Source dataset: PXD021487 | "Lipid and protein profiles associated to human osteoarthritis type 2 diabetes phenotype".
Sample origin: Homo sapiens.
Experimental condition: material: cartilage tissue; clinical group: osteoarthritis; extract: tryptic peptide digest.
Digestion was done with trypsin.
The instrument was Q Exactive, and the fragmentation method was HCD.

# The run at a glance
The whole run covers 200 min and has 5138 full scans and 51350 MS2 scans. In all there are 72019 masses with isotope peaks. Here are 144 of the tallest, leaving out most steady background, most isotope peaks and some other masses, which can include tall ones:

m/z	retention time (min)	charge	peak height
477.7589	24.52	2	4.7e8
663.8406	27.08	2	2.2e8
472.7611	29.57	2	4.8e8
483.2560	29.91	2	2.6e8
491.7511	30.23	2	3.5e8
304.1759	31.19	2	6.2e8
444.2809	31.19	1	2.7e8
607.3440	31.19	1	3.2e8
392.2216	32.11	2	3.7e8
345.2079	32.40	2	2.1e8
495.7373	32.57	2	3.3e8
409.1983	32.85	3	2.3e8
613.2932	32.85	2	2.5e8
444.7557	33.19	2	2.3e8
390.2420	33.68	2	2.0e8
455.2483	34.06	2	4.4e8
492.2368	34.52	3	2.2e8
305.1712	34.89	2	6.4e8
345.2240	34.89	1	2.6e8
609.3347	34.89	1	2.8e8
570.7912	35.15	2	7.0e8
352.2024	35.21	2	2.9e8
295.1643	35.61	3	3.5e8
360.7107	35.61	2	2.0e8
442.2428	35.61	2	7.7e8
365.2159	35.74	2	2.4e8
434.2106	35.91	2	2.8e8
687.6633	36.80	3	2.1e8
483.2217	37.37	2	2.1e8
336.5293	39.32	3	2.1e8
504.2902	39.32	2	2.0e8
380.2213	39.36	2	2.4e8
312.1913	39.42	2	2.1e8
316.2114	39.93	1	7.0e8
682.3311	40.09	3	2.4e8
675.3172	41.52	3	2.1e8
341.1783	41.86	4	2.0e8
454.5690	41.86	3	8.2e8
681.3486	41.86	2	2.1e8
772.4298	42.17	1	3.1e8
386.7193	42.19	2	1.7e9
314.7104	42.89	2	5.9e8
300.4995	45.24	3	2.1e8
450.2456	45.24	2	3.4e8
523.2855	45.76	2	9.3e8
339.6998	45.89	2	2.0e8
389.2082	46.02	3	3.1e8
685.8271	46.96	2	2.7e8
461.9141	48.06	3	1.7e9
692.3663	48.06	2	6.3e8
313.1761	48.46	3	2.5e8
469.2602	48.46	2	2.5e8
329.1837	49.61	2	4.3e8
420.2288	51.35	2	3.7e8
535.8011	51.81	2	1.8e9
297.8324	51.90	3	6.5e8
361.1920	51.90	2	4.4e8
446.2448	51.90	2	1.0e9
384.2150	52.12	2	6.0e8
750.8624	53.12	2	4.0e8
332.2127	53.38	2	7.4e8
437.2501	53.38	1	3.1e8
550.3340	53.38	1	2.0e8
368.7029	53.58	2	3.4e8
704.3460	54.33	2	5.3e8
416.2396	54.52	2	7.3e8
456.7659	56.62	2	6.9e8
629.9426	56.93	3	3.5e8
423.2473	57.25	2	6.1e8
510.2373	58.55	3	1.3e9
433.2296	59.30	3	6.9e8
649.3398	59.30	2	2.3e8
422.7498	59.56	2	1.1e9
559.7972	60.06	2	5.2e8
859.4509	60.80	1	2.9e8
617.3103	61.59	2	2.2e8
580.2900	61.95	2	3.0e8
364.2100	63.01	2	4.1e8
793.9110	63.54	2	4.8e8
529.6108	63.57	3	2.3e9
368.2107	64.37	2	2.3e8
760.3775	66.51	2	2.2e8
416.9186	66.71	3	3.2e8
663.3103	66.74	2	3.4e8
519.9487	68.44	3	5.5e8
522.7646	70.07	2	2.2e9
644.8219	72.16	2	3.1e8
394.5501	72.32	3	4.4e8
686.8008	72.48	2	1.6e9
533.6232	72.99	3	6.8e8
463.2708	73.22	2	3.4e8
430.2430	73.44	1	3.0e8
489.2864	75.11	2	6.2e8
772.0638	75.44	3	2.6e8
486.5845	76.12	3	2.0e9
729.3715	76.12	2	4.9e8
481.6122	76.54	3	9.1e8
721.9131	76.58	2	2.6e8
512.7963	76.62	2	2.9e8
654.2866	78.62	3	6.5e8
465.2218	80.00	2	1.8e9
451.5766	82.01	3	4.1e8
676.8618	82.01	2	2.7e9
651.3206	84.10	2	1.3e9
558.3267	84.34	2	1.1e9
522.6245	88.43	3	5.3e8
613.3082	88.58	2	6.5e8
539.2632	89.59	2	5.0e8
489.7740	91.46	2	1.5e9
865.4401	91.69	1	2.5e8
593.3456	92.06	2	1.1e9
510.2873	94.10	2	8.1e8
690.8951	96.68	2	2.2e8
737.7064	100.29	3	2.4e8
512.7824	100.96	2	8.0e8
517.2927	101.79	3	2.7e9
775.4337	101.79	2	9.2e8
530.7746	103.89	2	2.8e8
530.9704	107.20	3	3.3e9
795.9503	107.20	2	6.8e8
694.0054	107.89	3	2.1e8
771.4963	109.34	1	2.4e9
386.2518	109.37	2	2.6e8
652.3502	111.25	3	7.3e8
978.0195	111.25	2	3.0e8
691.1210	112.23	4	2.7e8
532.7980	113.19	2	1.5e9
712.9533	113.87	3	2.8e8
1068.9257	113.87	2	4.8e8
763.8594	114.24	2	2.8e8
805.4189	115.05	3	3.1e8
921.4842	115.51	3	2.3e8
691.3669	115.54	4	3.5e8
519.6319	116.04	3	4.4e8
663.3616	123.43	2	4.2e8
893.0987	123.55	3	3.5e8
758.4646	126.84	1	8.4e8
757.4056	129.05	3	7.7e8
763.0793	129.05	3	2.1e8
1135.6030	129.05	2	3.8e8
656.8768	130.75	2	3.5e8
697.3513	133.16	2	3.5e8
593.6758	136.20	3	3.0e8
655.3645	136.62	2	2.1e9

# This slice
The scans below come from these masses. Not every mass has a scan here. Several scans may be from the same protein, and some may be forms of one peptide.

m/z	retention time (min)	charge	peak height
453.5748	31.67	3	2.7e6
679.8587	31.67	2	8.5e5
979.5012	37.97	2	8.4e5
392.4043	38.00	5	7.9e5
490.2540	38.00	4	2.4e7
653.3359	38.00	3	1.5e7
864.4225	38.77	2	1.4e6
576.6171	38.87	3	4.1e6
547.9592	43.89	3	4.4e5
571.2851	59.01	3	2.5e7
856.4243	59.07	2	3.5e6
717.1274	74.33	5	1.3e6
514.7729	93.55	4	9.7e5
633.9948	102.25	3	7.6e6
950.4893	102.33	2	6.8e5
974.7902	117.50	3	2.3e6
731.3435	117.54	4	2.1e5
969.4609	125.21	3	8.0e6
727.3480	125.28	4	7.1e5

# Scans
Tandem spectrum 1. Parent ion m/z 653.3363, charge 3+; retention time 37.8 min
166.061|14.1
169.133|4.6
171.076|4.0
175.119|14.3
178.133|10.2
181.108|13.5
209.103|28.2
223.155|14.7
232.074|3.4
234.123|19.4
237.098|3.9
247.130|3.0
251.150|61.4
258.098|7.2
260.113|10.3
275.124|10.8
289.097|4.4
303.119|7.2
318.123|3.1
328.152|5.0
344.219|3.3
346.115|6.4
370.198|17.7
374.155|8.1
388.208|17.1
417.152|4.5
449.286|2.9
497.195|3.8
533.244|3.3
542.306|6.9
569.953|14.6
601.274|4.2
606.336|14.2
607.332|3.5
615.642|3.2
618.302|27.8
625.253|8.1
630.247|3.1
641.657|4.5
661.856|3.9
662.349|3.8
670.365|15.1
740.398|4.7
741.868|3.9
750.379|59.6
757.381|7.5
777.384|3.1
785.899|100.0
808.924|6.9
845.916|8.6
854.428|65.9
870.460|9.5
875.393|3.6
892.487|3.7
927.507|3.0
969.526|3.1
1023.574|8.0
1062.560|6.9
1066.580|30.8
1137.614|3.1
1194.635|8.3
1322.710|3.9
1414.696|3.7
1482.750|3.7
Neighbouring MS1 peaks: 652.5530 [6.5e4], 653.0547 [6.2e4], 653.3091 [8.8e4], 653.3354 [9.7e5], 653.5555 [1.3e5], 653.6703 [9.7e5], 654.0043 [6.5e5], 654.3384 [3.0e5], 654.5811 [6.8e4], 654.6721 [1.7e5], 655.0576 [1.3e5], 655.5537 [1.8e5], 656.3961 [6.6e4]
Assigned peaks: 175.119 [y1 +R] | 618.302 [y5] | 542.306 [y9(2+)] | 606.336 [y11(2+) +GA] | 670.365 [y12(2+) +Q] | 750.379 [y13(2+) +C(cam)] | 785.899 [y14(2+) +A] | 854.428 [y15(2+) +H] | 569.953 [y15(3+)] | 615.642 [y16(3+) +H] | 251.150 [b2 +LH] | 388.208 [b3 +H] | 875.393 [b8] | 318.123 [y2-NH3] | 757.381 [y6-NH3] | 870.460 [y7-NH3] | 969.526 [y8-NH3] | 1066.580 [y9-NH3] | 1137.614 [y10-NH3] | 1194.635 [y11-NH3] | 741.868 [y13-NH3(2+)] | 777.384 [y14-NH3(2+)] | 845.916 [y15-NH3(2+)] | 370.198 [b3-H2O] | 223.155 [a2] | 181.108 [int. HA-CO] | 209.103 [int. HA] | 232.074 [int. AC(cam)] | 247.130 [int. HH-CO] | 275.124 [int. HH] | 289.097 [int. C(cam)Q] | 346.115 [int. C(cam)QG] | 417.152 [int. AC(cam)QG] | 497.195 [int. HAC(cam)Q]
Ranking:
1. LHHAC(cam)QGAPVLRPSVC(cam)R (almost certain, 99%)

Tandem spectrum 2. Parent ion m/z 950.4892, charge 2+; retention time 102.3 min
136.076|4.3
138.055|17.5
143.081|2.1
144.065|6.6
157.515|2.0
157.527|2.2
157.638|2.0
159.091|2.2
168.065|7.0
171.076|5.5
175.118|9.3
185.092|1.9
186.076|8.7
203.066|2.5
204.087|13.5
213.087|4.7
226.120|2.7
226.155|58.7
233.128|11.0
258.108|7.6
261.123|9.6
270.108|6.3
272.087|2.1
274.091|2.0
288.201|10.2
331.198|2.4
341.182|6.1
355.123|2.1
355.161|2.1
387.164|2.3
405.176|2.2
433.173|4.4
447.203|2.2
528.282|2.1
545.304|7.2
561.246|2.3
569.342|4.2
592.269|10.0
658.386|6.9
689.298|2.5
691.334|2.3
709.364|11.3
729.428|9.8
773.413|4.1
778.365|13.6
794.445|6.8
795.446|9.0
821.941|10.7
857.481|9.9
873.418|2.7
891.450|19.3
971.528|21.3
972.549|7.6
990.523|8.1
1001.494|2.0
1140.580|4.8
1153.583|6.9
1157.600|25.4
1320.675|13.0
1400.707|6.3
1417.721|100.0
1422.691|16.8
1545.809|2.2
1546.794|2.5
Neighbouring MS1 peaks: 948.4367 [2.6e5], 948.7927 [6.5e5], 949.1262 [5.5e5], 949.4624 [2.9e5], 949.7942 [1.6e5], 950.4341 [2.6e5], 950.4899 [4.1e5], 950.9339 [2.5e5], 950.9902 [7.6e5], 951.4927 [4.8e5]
Assigned peaks: 175.118 [y1 +R] | 288.201 [y2 +L] | 545.304 [y4 +QE] | 658.386 [y5 +L] | 729.428 [y6 +A] | 857.481 [y7 +Q] | 971.528 [y8 +N] | 1157.600 [y9 +W] | 1320.675 [y10 +Y] | 1417.721 [y11 +P] | 709.364 [y11(2+)] | 1545.809 [y12 +K] | 773.413 [y12(2+)] | 821.941 [y13(2+) +P] | 143.081 [b2 +AA] | 258.108 [b3 +D] | 355.161 [b4 +P] | 528.282 [y4-NH3] | 1140.580 [y9-NH3] | 1400.707 [y11-NH3] | 185.092 [int. DP-CO] | 213.087 [int. DP] | 226.155 [int. PK] | 233.128 [int. PY-CO] | 261.123 [int. PY] | 341.182 [int. DPK] | 447.203 [int. PYW] | 561.246 [int. PYWN] | 136.076 [Y immonium] | 159.091 [W immonium]
Ranking:
1. AADPKPYWNQALQELR (almost certain, 99%)

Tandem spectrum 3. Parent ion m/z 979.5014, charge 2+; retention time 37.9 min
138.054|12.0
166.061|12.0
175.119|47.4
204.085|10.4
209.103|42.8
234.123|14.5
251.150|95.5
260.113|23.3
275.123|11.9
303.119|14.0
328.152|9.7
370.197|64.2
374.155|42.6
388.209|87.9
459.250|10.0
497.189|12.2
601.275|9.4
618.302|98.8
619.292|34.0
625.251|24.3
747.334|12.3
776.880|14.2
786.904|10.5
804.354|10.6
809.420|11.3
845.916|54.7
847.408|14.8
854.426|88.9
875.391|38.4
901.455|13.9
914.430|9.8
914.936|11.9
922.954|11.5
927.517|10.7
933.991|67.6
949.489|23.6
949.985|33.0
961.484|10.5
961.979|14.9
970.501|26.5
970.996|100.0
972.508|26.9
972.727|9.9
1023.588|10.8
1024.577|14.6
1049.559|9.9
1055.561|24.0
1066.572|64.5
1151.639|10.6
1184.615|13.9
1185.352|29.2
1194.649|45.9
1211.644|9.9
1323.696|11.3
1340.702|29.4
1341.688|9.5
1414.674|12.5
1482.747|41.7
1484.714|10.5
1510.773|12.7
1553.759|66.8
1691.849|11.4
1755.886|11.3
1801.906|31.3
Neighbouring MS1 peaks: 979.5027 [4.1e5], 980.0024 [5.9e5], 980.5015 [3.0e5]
The same neutral mass as scan 1, at another charge and at about the same time. The peaks in common include that scan's b2, b3, b8, y1, y5 and y15(2+).
Assigned peaks: 175.119 [y1 +R] | 618.302 [y5] | 854.426 [y15(2+)] | 922.954 [y16(2+) +H] | 251.150 [b2 +LH] | 388.209 [b3 +H] | 459.250 [b4 +A] | 747.334 [b6 +C(cam)Q] | 804.354 [b7 +G] | 875.391 [b8 +A] | 1340.702 [b12] | 1066.572 [y9-NH3] | 1194.649 [y11-NH3] | 1553.759 [y14-NH3] | 845.916 [y15-NH3(2+)] | 370.197 [b3-H2O] | 970.501 [precursor-H2O(2+)] | 970.996 [precursor-NH3(2+)] | 209.103 [int. HA] | 275.123 [int. HH] | 497.189 [int. HAC(cam)Q]
Ranking:
1. LHHAC(cam)QGAPVLRPSVC(cam)R (almost certain, 99%)

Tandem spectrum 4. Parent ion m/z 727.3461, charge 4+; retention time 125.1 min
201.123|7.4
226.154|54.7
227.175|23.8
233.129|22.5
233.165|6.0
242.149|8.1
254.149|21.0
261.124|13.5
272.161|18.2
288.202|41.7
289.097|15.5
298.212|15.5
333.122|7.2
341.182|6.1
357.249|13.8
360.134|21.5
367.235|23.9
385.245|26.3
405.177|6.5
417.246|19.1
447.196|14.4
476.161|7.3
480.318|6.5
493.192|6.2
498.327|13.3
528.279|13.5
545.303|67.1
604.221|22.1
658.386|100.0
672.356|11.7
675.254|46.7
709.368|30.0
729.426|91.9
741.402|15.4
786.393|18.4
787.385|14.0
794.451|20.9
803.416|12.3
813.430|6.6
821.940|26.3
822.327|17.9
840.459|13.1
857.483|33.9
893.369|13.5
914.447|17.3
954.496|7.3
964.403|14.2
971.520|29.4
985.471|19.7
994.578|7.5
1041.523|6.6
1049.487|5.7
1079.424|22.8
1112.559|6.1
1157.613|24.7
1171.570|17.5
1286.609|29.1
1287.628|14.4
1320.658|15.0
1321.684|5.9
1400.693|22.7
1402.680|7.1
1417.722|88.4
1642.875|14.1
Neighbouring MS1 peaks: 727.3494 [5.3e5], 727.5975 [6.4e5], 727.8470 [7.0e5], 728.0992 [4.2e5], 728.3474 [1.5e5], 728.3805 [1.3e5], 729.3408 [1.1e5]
Against scan 2, this peptide measures about 1006.39 Da heavier. Recurring here: that scan's y6, y7, y8, y9, y10, y11, y11(2+) and y13(2+).
Assigned peaks: 288.202 [y2 +LR] | 417.246 [y3 +E] | 545.303 [y4 +Q] | 658.386 [y5 +L] | 729.426 [y6 +A] | 857.483 [y7 +Q] | 971.520 [y8 +N] | 1157.613 [y9 +W] | 1320.658 [y10 +Y] | 1417.722 [y11 +P] | 709.368 [y11(2+)] | 1642.875 [y13 +PK] | 821.940 [y13(2+)] | 528.279 [y4-NH3] | 840.459 [y7-NH3] | 954.496 [y8-NH3] | 1400.693 [y11-NH3] | 813.430 [y13-NH3(2+)] | 226.154 [int. PK] | 233.129 [int. PY-CO] | 242.149 [int. LQ] | 261.124 [int. PY] | 289.097 [int. C(cam)Q] | 341.182 [int. DPK] | 360.134 [int. C(cam)QA] | 405.177 [int. FAAD] | 476.161 [int. PSMC(cam)] | 604.221 [int. PSMC(cam)Q] | 675.254 [int. PSMC(cam)QA] | 786.393 [int. PKPYWN]
Ranking:
1. GQPSMC(cam)QAFAADPKPYWNQALQELR (highly likely, 90%)

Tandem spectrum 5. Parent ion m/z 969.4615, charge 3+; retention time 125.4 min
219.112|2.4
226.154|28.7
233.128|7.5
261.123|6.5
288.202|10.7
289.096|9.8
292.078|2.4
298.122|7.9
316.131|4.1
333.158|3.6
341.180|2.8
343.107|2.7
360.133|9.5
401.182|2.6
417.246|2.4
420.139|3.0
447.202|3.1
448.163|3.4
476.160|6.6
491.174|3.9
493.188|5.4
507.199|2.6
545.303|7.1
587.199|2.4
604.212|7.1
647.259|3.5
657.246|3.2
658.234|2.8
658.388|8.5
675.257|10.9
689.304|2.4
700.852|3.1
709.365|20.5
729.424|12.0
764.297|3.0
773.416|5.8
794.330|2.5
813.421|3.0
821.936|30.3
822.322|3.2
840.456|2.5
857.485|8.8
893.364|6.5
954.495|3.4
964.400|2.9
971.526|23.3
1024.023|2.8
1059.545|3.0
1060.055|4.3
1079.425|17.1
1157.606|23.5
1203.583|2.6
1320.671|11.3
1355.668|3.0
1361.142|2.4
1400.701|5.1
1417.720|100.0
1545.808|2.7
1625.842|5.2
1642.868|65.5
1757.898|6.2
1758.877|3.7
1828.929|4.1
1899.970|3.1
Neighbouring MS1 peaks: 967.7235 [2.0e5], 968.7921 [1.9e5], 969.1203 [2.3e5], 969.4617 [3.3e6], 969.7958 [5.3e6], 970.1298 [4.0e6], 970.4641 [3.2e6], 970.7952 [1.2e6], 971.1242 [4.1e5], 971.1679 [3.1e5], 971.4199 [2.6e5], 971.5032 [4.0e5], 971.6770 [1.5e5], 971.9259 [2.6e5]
Same neutral mass as scan 4, at another charge and at about the same time. The peaks in common include that scan's y7, y8, y9, y10, y11, y11(2+), y13 and y13(2+).
Assigned peaks: 288.202 [y2 +LR] | 417.246 [y3 +E] | 545.303 [y4 +Q] | 658.388 [y5 +L] | 729.424 [y6 +A] | 857.485 [y7 +Q] | 971.526 [y8 +N] | 1157.606 [y9 +W] | 1320.671 [y10 +Y] | 1417.720 [y11 +P] | 709.365 [y11(2+)] | 1545.808 [y12 +K] | 773.416 [y12(2+)] | 1642.868 [y13 +P] | 821.936 [y13(2+)] | 1757.898 [y14 +D] | 1828.929 [y15 +A] | 1899.970 [y16 +A] | 1024.023 [y17(2+) +F] | 1059.545 [y18(2+) +A] | 1203.583 [y20(2+) +C(cam)Q] | 1361.142 [y23(2+) +PSM] | 840.456 [y7-NH3] | 954.495 [y8-NH3] | 1400.701 [y11-NH3] | 700.852 [y11-NH3(2+)] | 1625.842 [y13-NH3] | 813.421 [y13-NH3(2+)] | 219.112 [int. AF] | 226.154 [int. PK] | 233.128 [int. PY-CO] | 261.123 [int. PY] | 289.096 [int. C(cam)Q] | 292.078 [int. MC(cam)] | 298.122 [int. PSM-H2O] | 316.131 [int. PSM] | 341.180 [int. DPK] | 360.133 [int. C(cam)QA] | 420.139 [int. MC(cam)Q] | 447.202 [int. PYW] | 476.160 [int. PSMC(cam)] | 491.174 [int. MC(cam)QA] | 507.199 [int. C(cam)QAF] | 675.257 [int. PSMC(cam)QA] | 689.304 [int. PYWNQ] | 1060.055 [y18(2+) 13C]
Ranking:
1. GQPSMC(cam)QAFAADPKPYWNQALQELR (almost certain, 99%)

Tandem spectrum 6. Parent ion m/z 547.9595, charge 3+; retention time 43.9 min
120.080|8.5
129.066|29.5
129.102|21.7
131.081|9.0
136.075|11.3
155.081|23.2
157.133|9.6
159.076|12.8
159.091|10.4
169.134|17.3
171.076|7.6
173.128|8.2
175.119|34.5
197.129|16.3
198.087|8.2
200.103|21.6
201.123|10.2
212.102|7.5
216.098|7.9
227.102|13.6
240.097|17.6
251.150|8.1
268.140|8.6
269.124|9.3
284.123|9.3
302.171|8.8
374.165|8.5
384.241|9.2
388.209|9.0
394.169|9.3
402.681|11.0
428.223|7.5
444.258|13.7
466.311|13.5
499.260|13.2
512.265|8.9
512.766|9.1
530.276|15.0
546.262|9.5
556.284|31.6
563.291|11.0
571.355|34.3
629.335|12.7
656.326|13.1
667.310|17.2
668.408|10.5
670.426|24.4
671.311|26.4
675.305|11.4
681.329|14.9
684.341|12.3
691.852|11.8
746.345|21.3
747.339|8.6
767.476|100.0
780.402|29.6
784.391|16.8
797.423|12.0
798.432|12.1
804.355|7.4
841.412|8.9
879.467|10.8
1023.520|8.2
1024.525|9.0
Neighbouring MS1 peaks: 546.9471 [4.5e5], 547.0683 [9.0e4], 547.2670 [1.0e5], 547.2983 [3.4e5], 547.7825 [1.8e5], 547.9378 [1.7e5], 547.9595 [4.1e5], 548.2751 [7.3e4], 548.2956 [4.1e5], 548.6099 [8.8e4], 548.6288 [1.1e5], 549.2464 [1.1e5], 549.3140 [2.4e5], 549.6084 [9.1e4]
Compared with scan 1, the neutral mass is about 316.13 Da lighter. The peaks in common include scan 1's b2 and b3. Shifted by that mass, divided by the ion's charge: that scan's y5 to 302.171 (y3 here), y9(2+) to 384.241 (y7(2+) here).
Assigned peaks: 302.171 [y3 +PSV] | 571.355 [y5 +LR] | 670.426 [y6 +V] | 767.476 [y7 +P] | 384.241 [y7(2+)] | 251.150 [b2 +LH] | 388.209 [b3 +H] | 747.339 [b6 +AC(cam)Q] | 804.355 [b7 +G] | 402.681 [b7(2+)] | 394.169 [b7-NH3(2+)] | 466.311 [int. PVLR]
Ranking:
1. LHHAC(cam)QGAPVLRPSV (almost certain, 99%)

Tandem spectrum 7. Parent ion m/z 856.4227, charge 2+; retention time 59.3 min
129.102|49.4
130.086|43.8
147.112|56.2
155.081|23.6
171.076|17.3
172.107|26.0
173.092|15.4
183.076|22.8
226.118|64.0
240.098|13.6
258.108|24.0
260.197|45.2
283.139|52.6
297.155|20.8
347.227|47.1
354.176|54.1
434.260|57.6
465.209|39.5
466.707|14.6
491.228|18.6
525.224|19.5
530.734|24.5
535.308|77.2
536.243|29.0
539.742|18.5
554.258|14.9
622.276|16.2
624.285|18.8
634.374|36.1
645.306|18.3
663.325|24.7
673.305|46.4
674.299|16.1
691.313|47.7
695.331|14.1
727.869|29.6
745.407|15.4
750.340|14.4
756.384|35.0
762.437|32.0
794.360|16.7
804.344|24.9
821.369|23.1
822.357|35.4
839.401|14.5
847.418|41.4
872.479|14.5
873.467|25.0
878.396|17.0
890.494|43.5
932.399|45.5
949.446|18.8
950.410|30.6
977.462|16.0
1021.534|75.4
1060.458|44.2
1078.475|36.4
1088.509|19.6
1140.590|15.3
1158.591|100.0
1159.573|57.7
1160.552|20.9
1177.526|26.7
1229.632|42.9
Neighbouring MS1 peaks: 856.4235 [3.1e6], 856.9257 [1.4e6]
Assigned peaks: 147.112 [y1 +K] | 260.197 [y2 +L] | 347.227 [y3 +S] | 434.260 [y4 +S] | 535.308 [y5 +T] | 634.374 [y6 +V] | 762.437 [y7 +Q] | 890.494 [y8 +Q] | 1021.534 [y9 +M] | 1158.591 [y10 +H] | 1229.632 [y11 +A] | 727.869 [y13(2+) +PQ] | 756.384 [y14(2+) +G] | 258.108 [b3 +EAG] | 554.258 [b6 +PQA] | 691.313 [b7 +H] | 822.357 [b8 +M] | 950.410 [b9 +Q] | 1078.475 [b10 +Q] | 539.742 [b10(2+)] | 1177.526 [b11 +V] | 129.102 [y1-H2O] | 130.086 [y1-NH3] | 745.407 [y7-NH3] | 872.479 [y8-H2O] | 873.467 [y8-NH3] | 1140.590 [y10-H2O] | 183.076 [b2-H2O] | 240.098 [b3-H2O] | 465.209 [b5-H2O] | 536.243 [b6-H2O] | 673.305 [b7-H2O] | 674.299 [b7-NH3] | 804.344 [b8-H2O] | 932.399 [b9-H2O] | 466.707 [b9-H2O(2+)] | 1060.458 [b10-H2O] | 530.734 [b10-H2O(2+)] | 173.092 [a2] | 663.325 [a7] | 794.360 [a8] | 847.418 [precursor-H2O(2+)] | 155.081 [int. GP] | 226.118 [int. PQ] | 283.139 [int. GPQ] | 297.155 [int. PQA] | 354.176 [int. AGPQ] | 525.224 [int. HMQQ]
Ranking:
1. EAGPQAHMQQVTSSLK (almost certain, 99%)

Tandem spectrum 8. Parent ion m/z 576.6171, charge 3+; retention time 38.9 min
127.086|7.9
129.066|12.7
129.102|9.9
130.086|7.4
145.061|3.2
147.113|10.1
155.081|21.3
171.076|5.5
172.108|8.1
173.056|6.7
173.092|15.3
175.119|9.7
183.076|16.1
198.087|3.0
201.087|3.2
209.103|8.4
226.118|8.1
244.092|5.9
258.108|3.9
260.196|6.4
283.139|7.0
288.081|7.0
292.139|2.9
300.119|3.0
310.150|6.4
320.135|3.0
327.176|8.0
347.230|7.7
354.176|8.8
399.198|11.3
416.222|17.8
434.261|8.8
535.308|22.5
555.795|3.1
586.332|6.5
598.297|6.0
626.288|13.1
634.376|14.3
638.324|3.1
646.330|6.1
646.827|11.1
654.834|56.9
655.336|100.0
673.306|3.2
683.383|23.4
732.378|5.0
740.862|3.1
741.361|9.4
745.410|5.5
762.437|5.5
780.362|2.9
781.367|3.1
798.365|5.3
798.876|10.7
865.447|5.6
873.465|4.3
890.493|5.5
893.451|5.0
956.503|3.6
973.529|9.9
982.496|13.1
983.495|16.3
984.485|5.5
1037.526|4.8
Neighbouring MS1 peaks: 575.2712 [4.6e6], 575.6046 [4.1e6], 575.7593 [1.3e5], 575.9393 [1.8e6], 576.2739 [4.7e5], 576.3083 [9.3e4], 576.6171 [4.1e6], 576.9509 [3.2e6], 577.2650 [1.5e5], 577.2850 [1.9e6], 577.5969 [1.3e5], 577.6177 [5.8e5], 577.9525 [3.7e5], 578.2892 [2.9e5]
Relative to scan 7, this peptide measures about 16.00 Da heavier. The peaks in common include that scan's y1, y2, y3, y4, y5, y6, y7 and y8. Moved by the same mass: scan 7's y9 to 1037.526.
Assigned peaks: 147.113 [y1 +K] | 260.196 [y2 +L] | 347.230 [y3 +S] | 434.261 [y4 +S] | 535.308 [y5 +T] | 634.376 [y6 +V] | 762.437 [y7 +Q] | 890.493 [y8 +Q] | 1037.526 [y9 +M(ox)] | 201.087 [b2 +EA] | 258.108 [b3 +G] | 129.102 [y1-H2O] | 130.086 [y1-NH3] | 745.410 [y7-NH3] | 873.465 [y8-NH3] | 973.529 [y9-CH4SO] | 183.076 [b2-H2O] | 673.306 [b7-H2O] | 173.092 [a2] | 226.118 [int. AGP] | 283.139 [int. GPQ] | 354.176 [int. AGPQ]
Ranking:
1. EAGPQAHM(ox)QQVTSSLK (almost certain, 99%)

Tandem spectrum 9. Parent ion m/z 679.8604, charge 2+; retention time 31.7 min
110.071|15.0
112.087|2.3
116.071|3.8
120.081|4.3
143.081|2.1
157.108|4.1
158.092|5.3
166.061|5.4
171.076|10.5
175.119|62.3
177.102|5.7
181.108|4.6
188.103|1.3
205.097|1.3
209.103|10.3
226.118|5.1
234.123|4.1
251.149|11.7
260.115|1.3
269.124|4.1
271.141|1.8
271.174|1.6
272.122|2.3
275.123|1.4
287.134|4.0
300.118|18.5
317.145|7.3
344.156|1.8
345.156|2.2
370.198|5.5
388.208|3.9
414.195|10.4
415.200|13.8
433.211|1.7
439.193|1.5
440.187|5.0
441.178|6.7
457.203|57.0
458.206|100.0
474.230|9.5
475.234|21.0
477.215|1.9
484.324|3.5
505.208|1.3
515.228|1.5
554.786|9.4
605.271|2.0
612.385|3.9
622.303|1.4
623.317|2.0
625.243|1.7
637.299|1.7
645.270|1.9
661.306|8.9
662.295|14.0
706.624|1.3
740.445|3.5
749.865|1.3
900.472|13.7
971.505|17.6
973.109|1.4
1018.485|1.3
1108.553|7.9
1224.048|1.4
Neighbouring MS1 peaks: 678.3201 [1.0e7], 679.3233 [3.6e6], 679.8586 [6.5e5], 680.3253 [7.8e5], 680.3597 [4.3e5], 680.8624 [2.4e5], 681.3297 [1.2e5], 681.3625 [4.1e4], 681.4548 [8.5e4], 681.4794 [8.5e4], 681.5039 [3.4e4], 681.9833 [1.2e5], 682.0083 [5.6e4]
Against scan 6, the neutral mass is about 283.15 Da lighter. Shared peaks include scan 6's b2 and b3. Moved by the same mass: scan 6's y7 to 484.324 (y4 here).
Assigned peaks: 175.119 [y1 +R] | 484.324 [y4 +PVL] | 612.385 [y6 +GA] | 740.445 [y7 +Q] | 900.472 [y8 +C(cam)] | 971.505 [y9 +A] | 554.786 [y10(2+) +H] | 623.317 [y11(2+) +H] | 251.149 [b2 +LH] | 388.208 [b3 +H] | 157.108 [y1-H2O] | 158.092 [y1-NH3] | 271.174 [y2-NH3] | 370.198 [b3-H2O] | 226.118 [int. GAP] | 110.071 [H immonium] | 112.087 [R-NH3 immonium]
Ranking:
1. LHHAC(cam)QGAPVLR (almost certain, 99%)

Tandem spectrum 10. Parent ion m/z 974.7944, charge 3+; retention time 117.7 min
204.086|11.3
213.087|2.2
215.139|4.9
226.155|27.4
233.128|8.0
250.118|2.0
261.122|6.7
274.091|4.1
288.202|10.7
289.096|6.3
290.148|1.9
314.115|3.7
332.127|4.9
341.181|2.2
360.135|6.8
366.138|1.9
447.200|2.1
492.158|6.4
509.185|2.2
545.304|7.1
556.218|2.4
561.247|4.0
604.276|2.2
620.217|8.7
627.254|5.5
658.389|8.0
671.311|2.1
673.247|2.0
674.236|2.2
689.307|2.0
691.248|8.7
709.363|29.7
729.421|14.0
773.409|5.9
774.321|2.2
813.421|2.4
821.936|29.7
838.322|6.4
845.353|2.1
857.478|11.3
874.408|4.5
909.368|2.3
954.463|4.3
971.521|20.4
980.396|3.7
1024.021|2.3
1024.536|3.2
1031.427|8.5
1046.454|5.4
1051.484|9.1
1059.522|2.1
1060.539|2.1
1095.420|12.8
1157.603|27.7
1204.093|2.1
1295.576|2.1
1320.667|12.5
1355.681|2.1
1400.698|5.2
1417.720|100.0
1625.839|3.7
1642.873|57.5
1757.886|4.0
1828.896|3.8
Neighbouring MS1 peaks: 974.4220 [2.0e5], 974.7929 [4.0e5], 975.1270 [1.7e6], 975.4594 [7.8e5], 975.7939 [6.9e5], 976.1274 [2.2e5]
Compared with scan 5, this peptide measures about 16.00 Da heavier. Shared peaks include that scan's y10, y11, y11(2+), y12(2+), y13, y13(2+), y14 and y17(2+).
Assigned peaks: 288.202 [y2 +LR] | 545.304 [y4 +QE] | 658.389 [y5 +L] | 729.421 [y6 +A] | 857.478 [y7 +Q] | 971.521 [y8 +N] | 1157.603 [y9 +W] | 1320.667 [y10 +Y] | 1417.720 [y11 +P] | 709.363 [y11(2+)] | 773.409 [y12(2+) +K] | 1642.873 [y13 +P] | 821.936 [y13(2+)] | 1757.886 [y14 +D] | 1024.021 [y17(2+) +FAA] | 1400.698 [y11-NH3] | 1625.839 [y13-NH3] | 813.421 [y13-NH3(2+)] | 213.087 [int. DP] | 226.155 [int. PK] | 233.128 [int. PY-CO] | 261.122 [int. PY] | 289.096 [int. C(cam)Q] | 290.148 [int. AFA] | 314.115 [int. PSM(ox)-H2O] | 332.127 [int. PSM(ox)] | 341.181 [int. DPK] | 360.135 [int. C(cam)QA] | 447.200 [int. PYW] | 492.158 [int. PSM(ox)C(cam)] | 561.247 [int. PYWN] | 620.217 [int. PSM(ox)C(cam)Q] | 689.307 [int. PYWNQ] | 691.248 [int. PSM(ox)C(cam)QA]
Ranking:
1. GQPSM(ox)C(cam)QAFAADPKPYWNQALQELR (almost certain, 99%)

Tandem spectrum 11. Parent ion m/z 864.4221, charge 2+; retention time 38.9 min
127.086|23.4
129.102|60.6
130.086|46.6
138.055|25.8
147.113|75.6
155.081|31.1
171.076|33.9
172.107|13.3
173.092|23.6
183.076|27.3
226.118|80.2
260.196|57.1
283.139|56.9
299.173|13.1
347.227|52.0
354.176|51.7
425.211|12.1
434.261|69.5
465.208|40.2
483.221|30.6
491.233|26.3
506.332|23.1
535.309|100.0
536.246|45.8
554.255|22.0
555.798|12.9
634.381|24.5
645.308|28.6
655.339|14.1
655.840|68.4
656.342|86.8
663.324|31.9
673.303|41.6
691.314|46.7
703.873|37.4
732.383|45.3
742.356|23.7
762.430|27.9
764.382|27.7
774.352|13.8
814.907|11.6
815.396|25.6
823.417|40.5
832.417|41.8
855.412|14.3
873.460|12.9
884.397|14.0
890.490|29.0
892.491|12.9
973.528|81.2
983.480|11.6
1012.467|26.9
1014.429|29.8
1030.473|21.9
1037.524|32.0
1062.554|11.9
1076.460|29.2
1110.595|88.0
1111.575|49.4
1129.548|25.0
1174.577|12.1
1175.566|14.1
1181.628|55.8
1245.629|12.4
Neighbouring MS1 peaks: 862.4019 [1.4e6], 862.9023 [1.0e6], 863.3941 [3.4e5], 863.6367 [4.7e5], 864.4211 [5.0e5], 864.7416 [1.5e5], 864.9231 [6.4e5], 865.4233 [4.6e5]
The same neutral mass as scan 8, at another charge and at about the same time. Recurring here: that scan's y2, y3, y4, y5, y6, y7, y8 and y9.
Assigned peaks: 147.113 [y1 +K] | 260.196 [y2 +L] | 347.227 [y3 +S] | 434.261 [y4 +S] | 535.309 [y5 +T] | 634.381 [y6 +V] | 762.430 [y7 +Q] | 890.490 [y8 +Q] | 1037.524 [y9 +M(ox)] | 1174.577 [y10 +H] | 1245.629 [y11 +A] | 764.382 [y14(2+) +GPQ] | 483.221 [b5] | 554.255 [b6 +A] | 691.314 [b7 +H] | 129.102 [y1-H2O] | 130.086 [y1-NH3] | 873.460 [y8-NH3] | 973.528 [y9-CH4SO] | 1181.628 [y11-CH4SO] | 732.383 [y14-CH4SO(2+)] | 183.076 [b2-H2O] | 465.208 [b5-H2O] | 536.246 [b6-H2O] | 673.303 [b7-H2O] | 774.352 [b8-CH4SO] | 1030.473 [b10-CH4SO] | 1076.460 [b10-H2O] | 173.092 [a2] | 832.417 [precursor-CH4SO(2+)] | 855.412 [precursor-H2O(2+)] | 226.118 [int. AGP] | 283.139 [int. GPQ] | 354.176 [int. AGPQ]
Ranking:
1. EAGPQAHM(ox)QQVTSSLK (almost certain, 99%)

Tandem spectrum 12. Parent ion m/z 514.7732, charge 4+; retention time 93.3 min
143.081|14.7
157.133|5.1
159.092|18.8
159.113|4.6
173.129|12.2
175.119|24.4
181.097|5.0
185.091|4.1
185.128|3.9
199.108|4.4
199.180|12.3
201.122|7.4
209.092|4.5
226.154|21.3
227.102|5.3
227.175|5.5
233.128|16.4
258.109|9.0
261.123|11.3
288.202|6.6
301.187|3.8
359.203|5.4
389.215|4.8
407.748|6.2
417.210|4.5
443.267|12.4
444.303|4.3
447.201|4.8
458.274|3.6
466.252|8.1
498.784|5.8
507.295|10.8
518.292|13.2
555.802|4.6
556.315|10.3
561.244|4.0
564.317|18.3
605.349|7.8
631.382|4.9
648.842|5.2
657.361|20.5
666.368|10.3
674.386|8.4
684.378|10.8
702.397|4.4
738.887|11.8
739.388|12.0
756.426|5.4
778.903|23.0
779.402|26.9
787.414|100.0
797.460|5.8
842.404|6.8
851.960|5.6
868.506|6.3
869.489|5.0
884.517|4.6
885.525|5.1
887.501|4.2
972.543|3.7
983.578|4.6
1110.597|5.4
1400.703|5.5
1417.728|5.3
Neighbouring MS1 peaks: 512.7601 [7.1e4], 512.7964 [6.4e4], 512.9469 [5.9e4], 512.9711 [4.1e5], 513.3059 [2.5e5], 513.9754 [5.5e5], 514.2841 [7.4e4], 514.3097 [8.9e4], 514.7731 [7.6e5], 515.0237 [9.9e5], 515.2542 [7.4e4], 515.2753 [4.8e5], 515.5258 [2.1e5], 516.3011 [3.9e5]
Relative to scan 2, this peptide measures about 156.10 Da heavier. Shared peaks include that scan's b2, b3 and y1. Moved by the same mass, divided by the ion's charge: that scan's y2 to 444.303 (y3 here), y6 to 885.525 (y7 here), y11(2+) to 787.414 (y12(2+) here).
Assigned peaks: 175.119 [y1 +R] | 444.303 [y3 +LR] | 407.748 [y6(2+) +LQE] | 885.525 [y7 +A] | 443.267 [y7(2+)] | 507.295 [y8(2+) +Q] | 564.317 [y9(2+) +N] | 657.361 [y10(2+) +W] | 738.887 [y11(2+) +Y] | 787.414 [y12(2+) +P] | 143.081 [b2 +AA] | 258.109 [b3 +D] | 556.315 [y4-NH3] | 684.378 [y5-NH3] | 797.460 [y6-NH3] | 868.506 [y7-NH3] | 498.784 [y8-NH3(2+)] | 1110.597 [y9-NH3] | 555.802 [y9-NH3(2+)] | 648.842 [y10-NH3(2+)] | 778.903 [y12-NH3(2+)] | 233.128 [b5-H2O(2+)] | 157.133 [int. AL-CO] | 185.128 [int. AL] | 226.154 [int. PK] | 261.123 [int. PY] | 389.215 [int. KPY] | 447.201 [int. PYW] | 561.244 [int. PYWN] | 159.092 [W immonium] | 739.388 [y11(2+) 13C] | 779.402 [y12-NH3(2+) 13C]
Ranking:
1. AADPKPYWNQALQELRR (almost certain, 99%)

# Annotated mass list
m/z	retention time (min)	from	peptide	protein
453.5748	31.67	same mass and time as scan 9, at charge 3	LHHAC(cam)QGAPVLR	FGFBP2
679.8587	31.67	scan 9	LHHAC(cam)QGAPVLR	FGFBP2
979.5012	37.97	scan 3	LHHAC(cam)QGAPVLRPSVC(cam)R	FGFBP2
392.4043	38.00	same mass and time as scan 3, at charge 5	LHHAC(cam)QGAPVLRPSVC(cam)R	FGFBP2
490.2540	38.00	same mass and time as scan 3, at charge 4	LHHAC(cam)QGAPVLRPSVC(cam)R	FGFBP2
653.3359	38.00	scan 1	LHHAC(cam)QGAPVLRPSVC(cam)R	FGFBP2
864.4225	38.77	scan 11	EAGPQAHM(ox)QQVTSSLK	FGFBP2
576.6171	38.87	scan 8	EAGPQAHM(ox)QQVTSSLK	FGFBP2
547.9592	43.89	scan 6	LHHAC(cam)QGAPVLRPSV	FGFBP2
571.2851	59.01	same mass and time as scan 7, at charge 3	EAGPQAHMQQVTSSLK	FGFBP2
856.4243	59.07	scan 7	EAGPQAHMQQVTSSLK	FGFBP2
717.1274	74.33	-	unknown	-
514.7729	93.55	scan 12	AADPKPYWNQALQELRR	FGFBP2
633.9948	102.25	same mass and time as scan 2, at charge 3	AADPKPYWNQALQELR	FGFBP2
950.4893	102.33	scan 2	AADPKPYWNQALQELR	FGFBP2
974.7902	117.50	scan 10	GQPSM(ox)C(cam)QAFAADPKPYWNQALQELR	FGFBP2
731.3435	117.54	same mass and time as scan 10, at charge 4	GQPSM(ox)C(cam)QAFAADPKPYWNQALQELR	FGFBP2
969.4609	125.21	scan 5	GQPSMC(cam)QAFAADPKPYWNQALQELR	FGFBP2
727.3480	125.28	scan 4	GQPSMC(cam)QAFAADPKPYWNQALQELR	FGFBP2

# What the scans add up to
- Scans 1, 2, 3, 4, 5, 6, 7, 8, 9, 10, 11 and 12: 7 peptides of Fibroblast growth factor-binding protein 2 (FGFBP2, Q9BYJ0). These scans cover residues 76-134 of its 223 residues.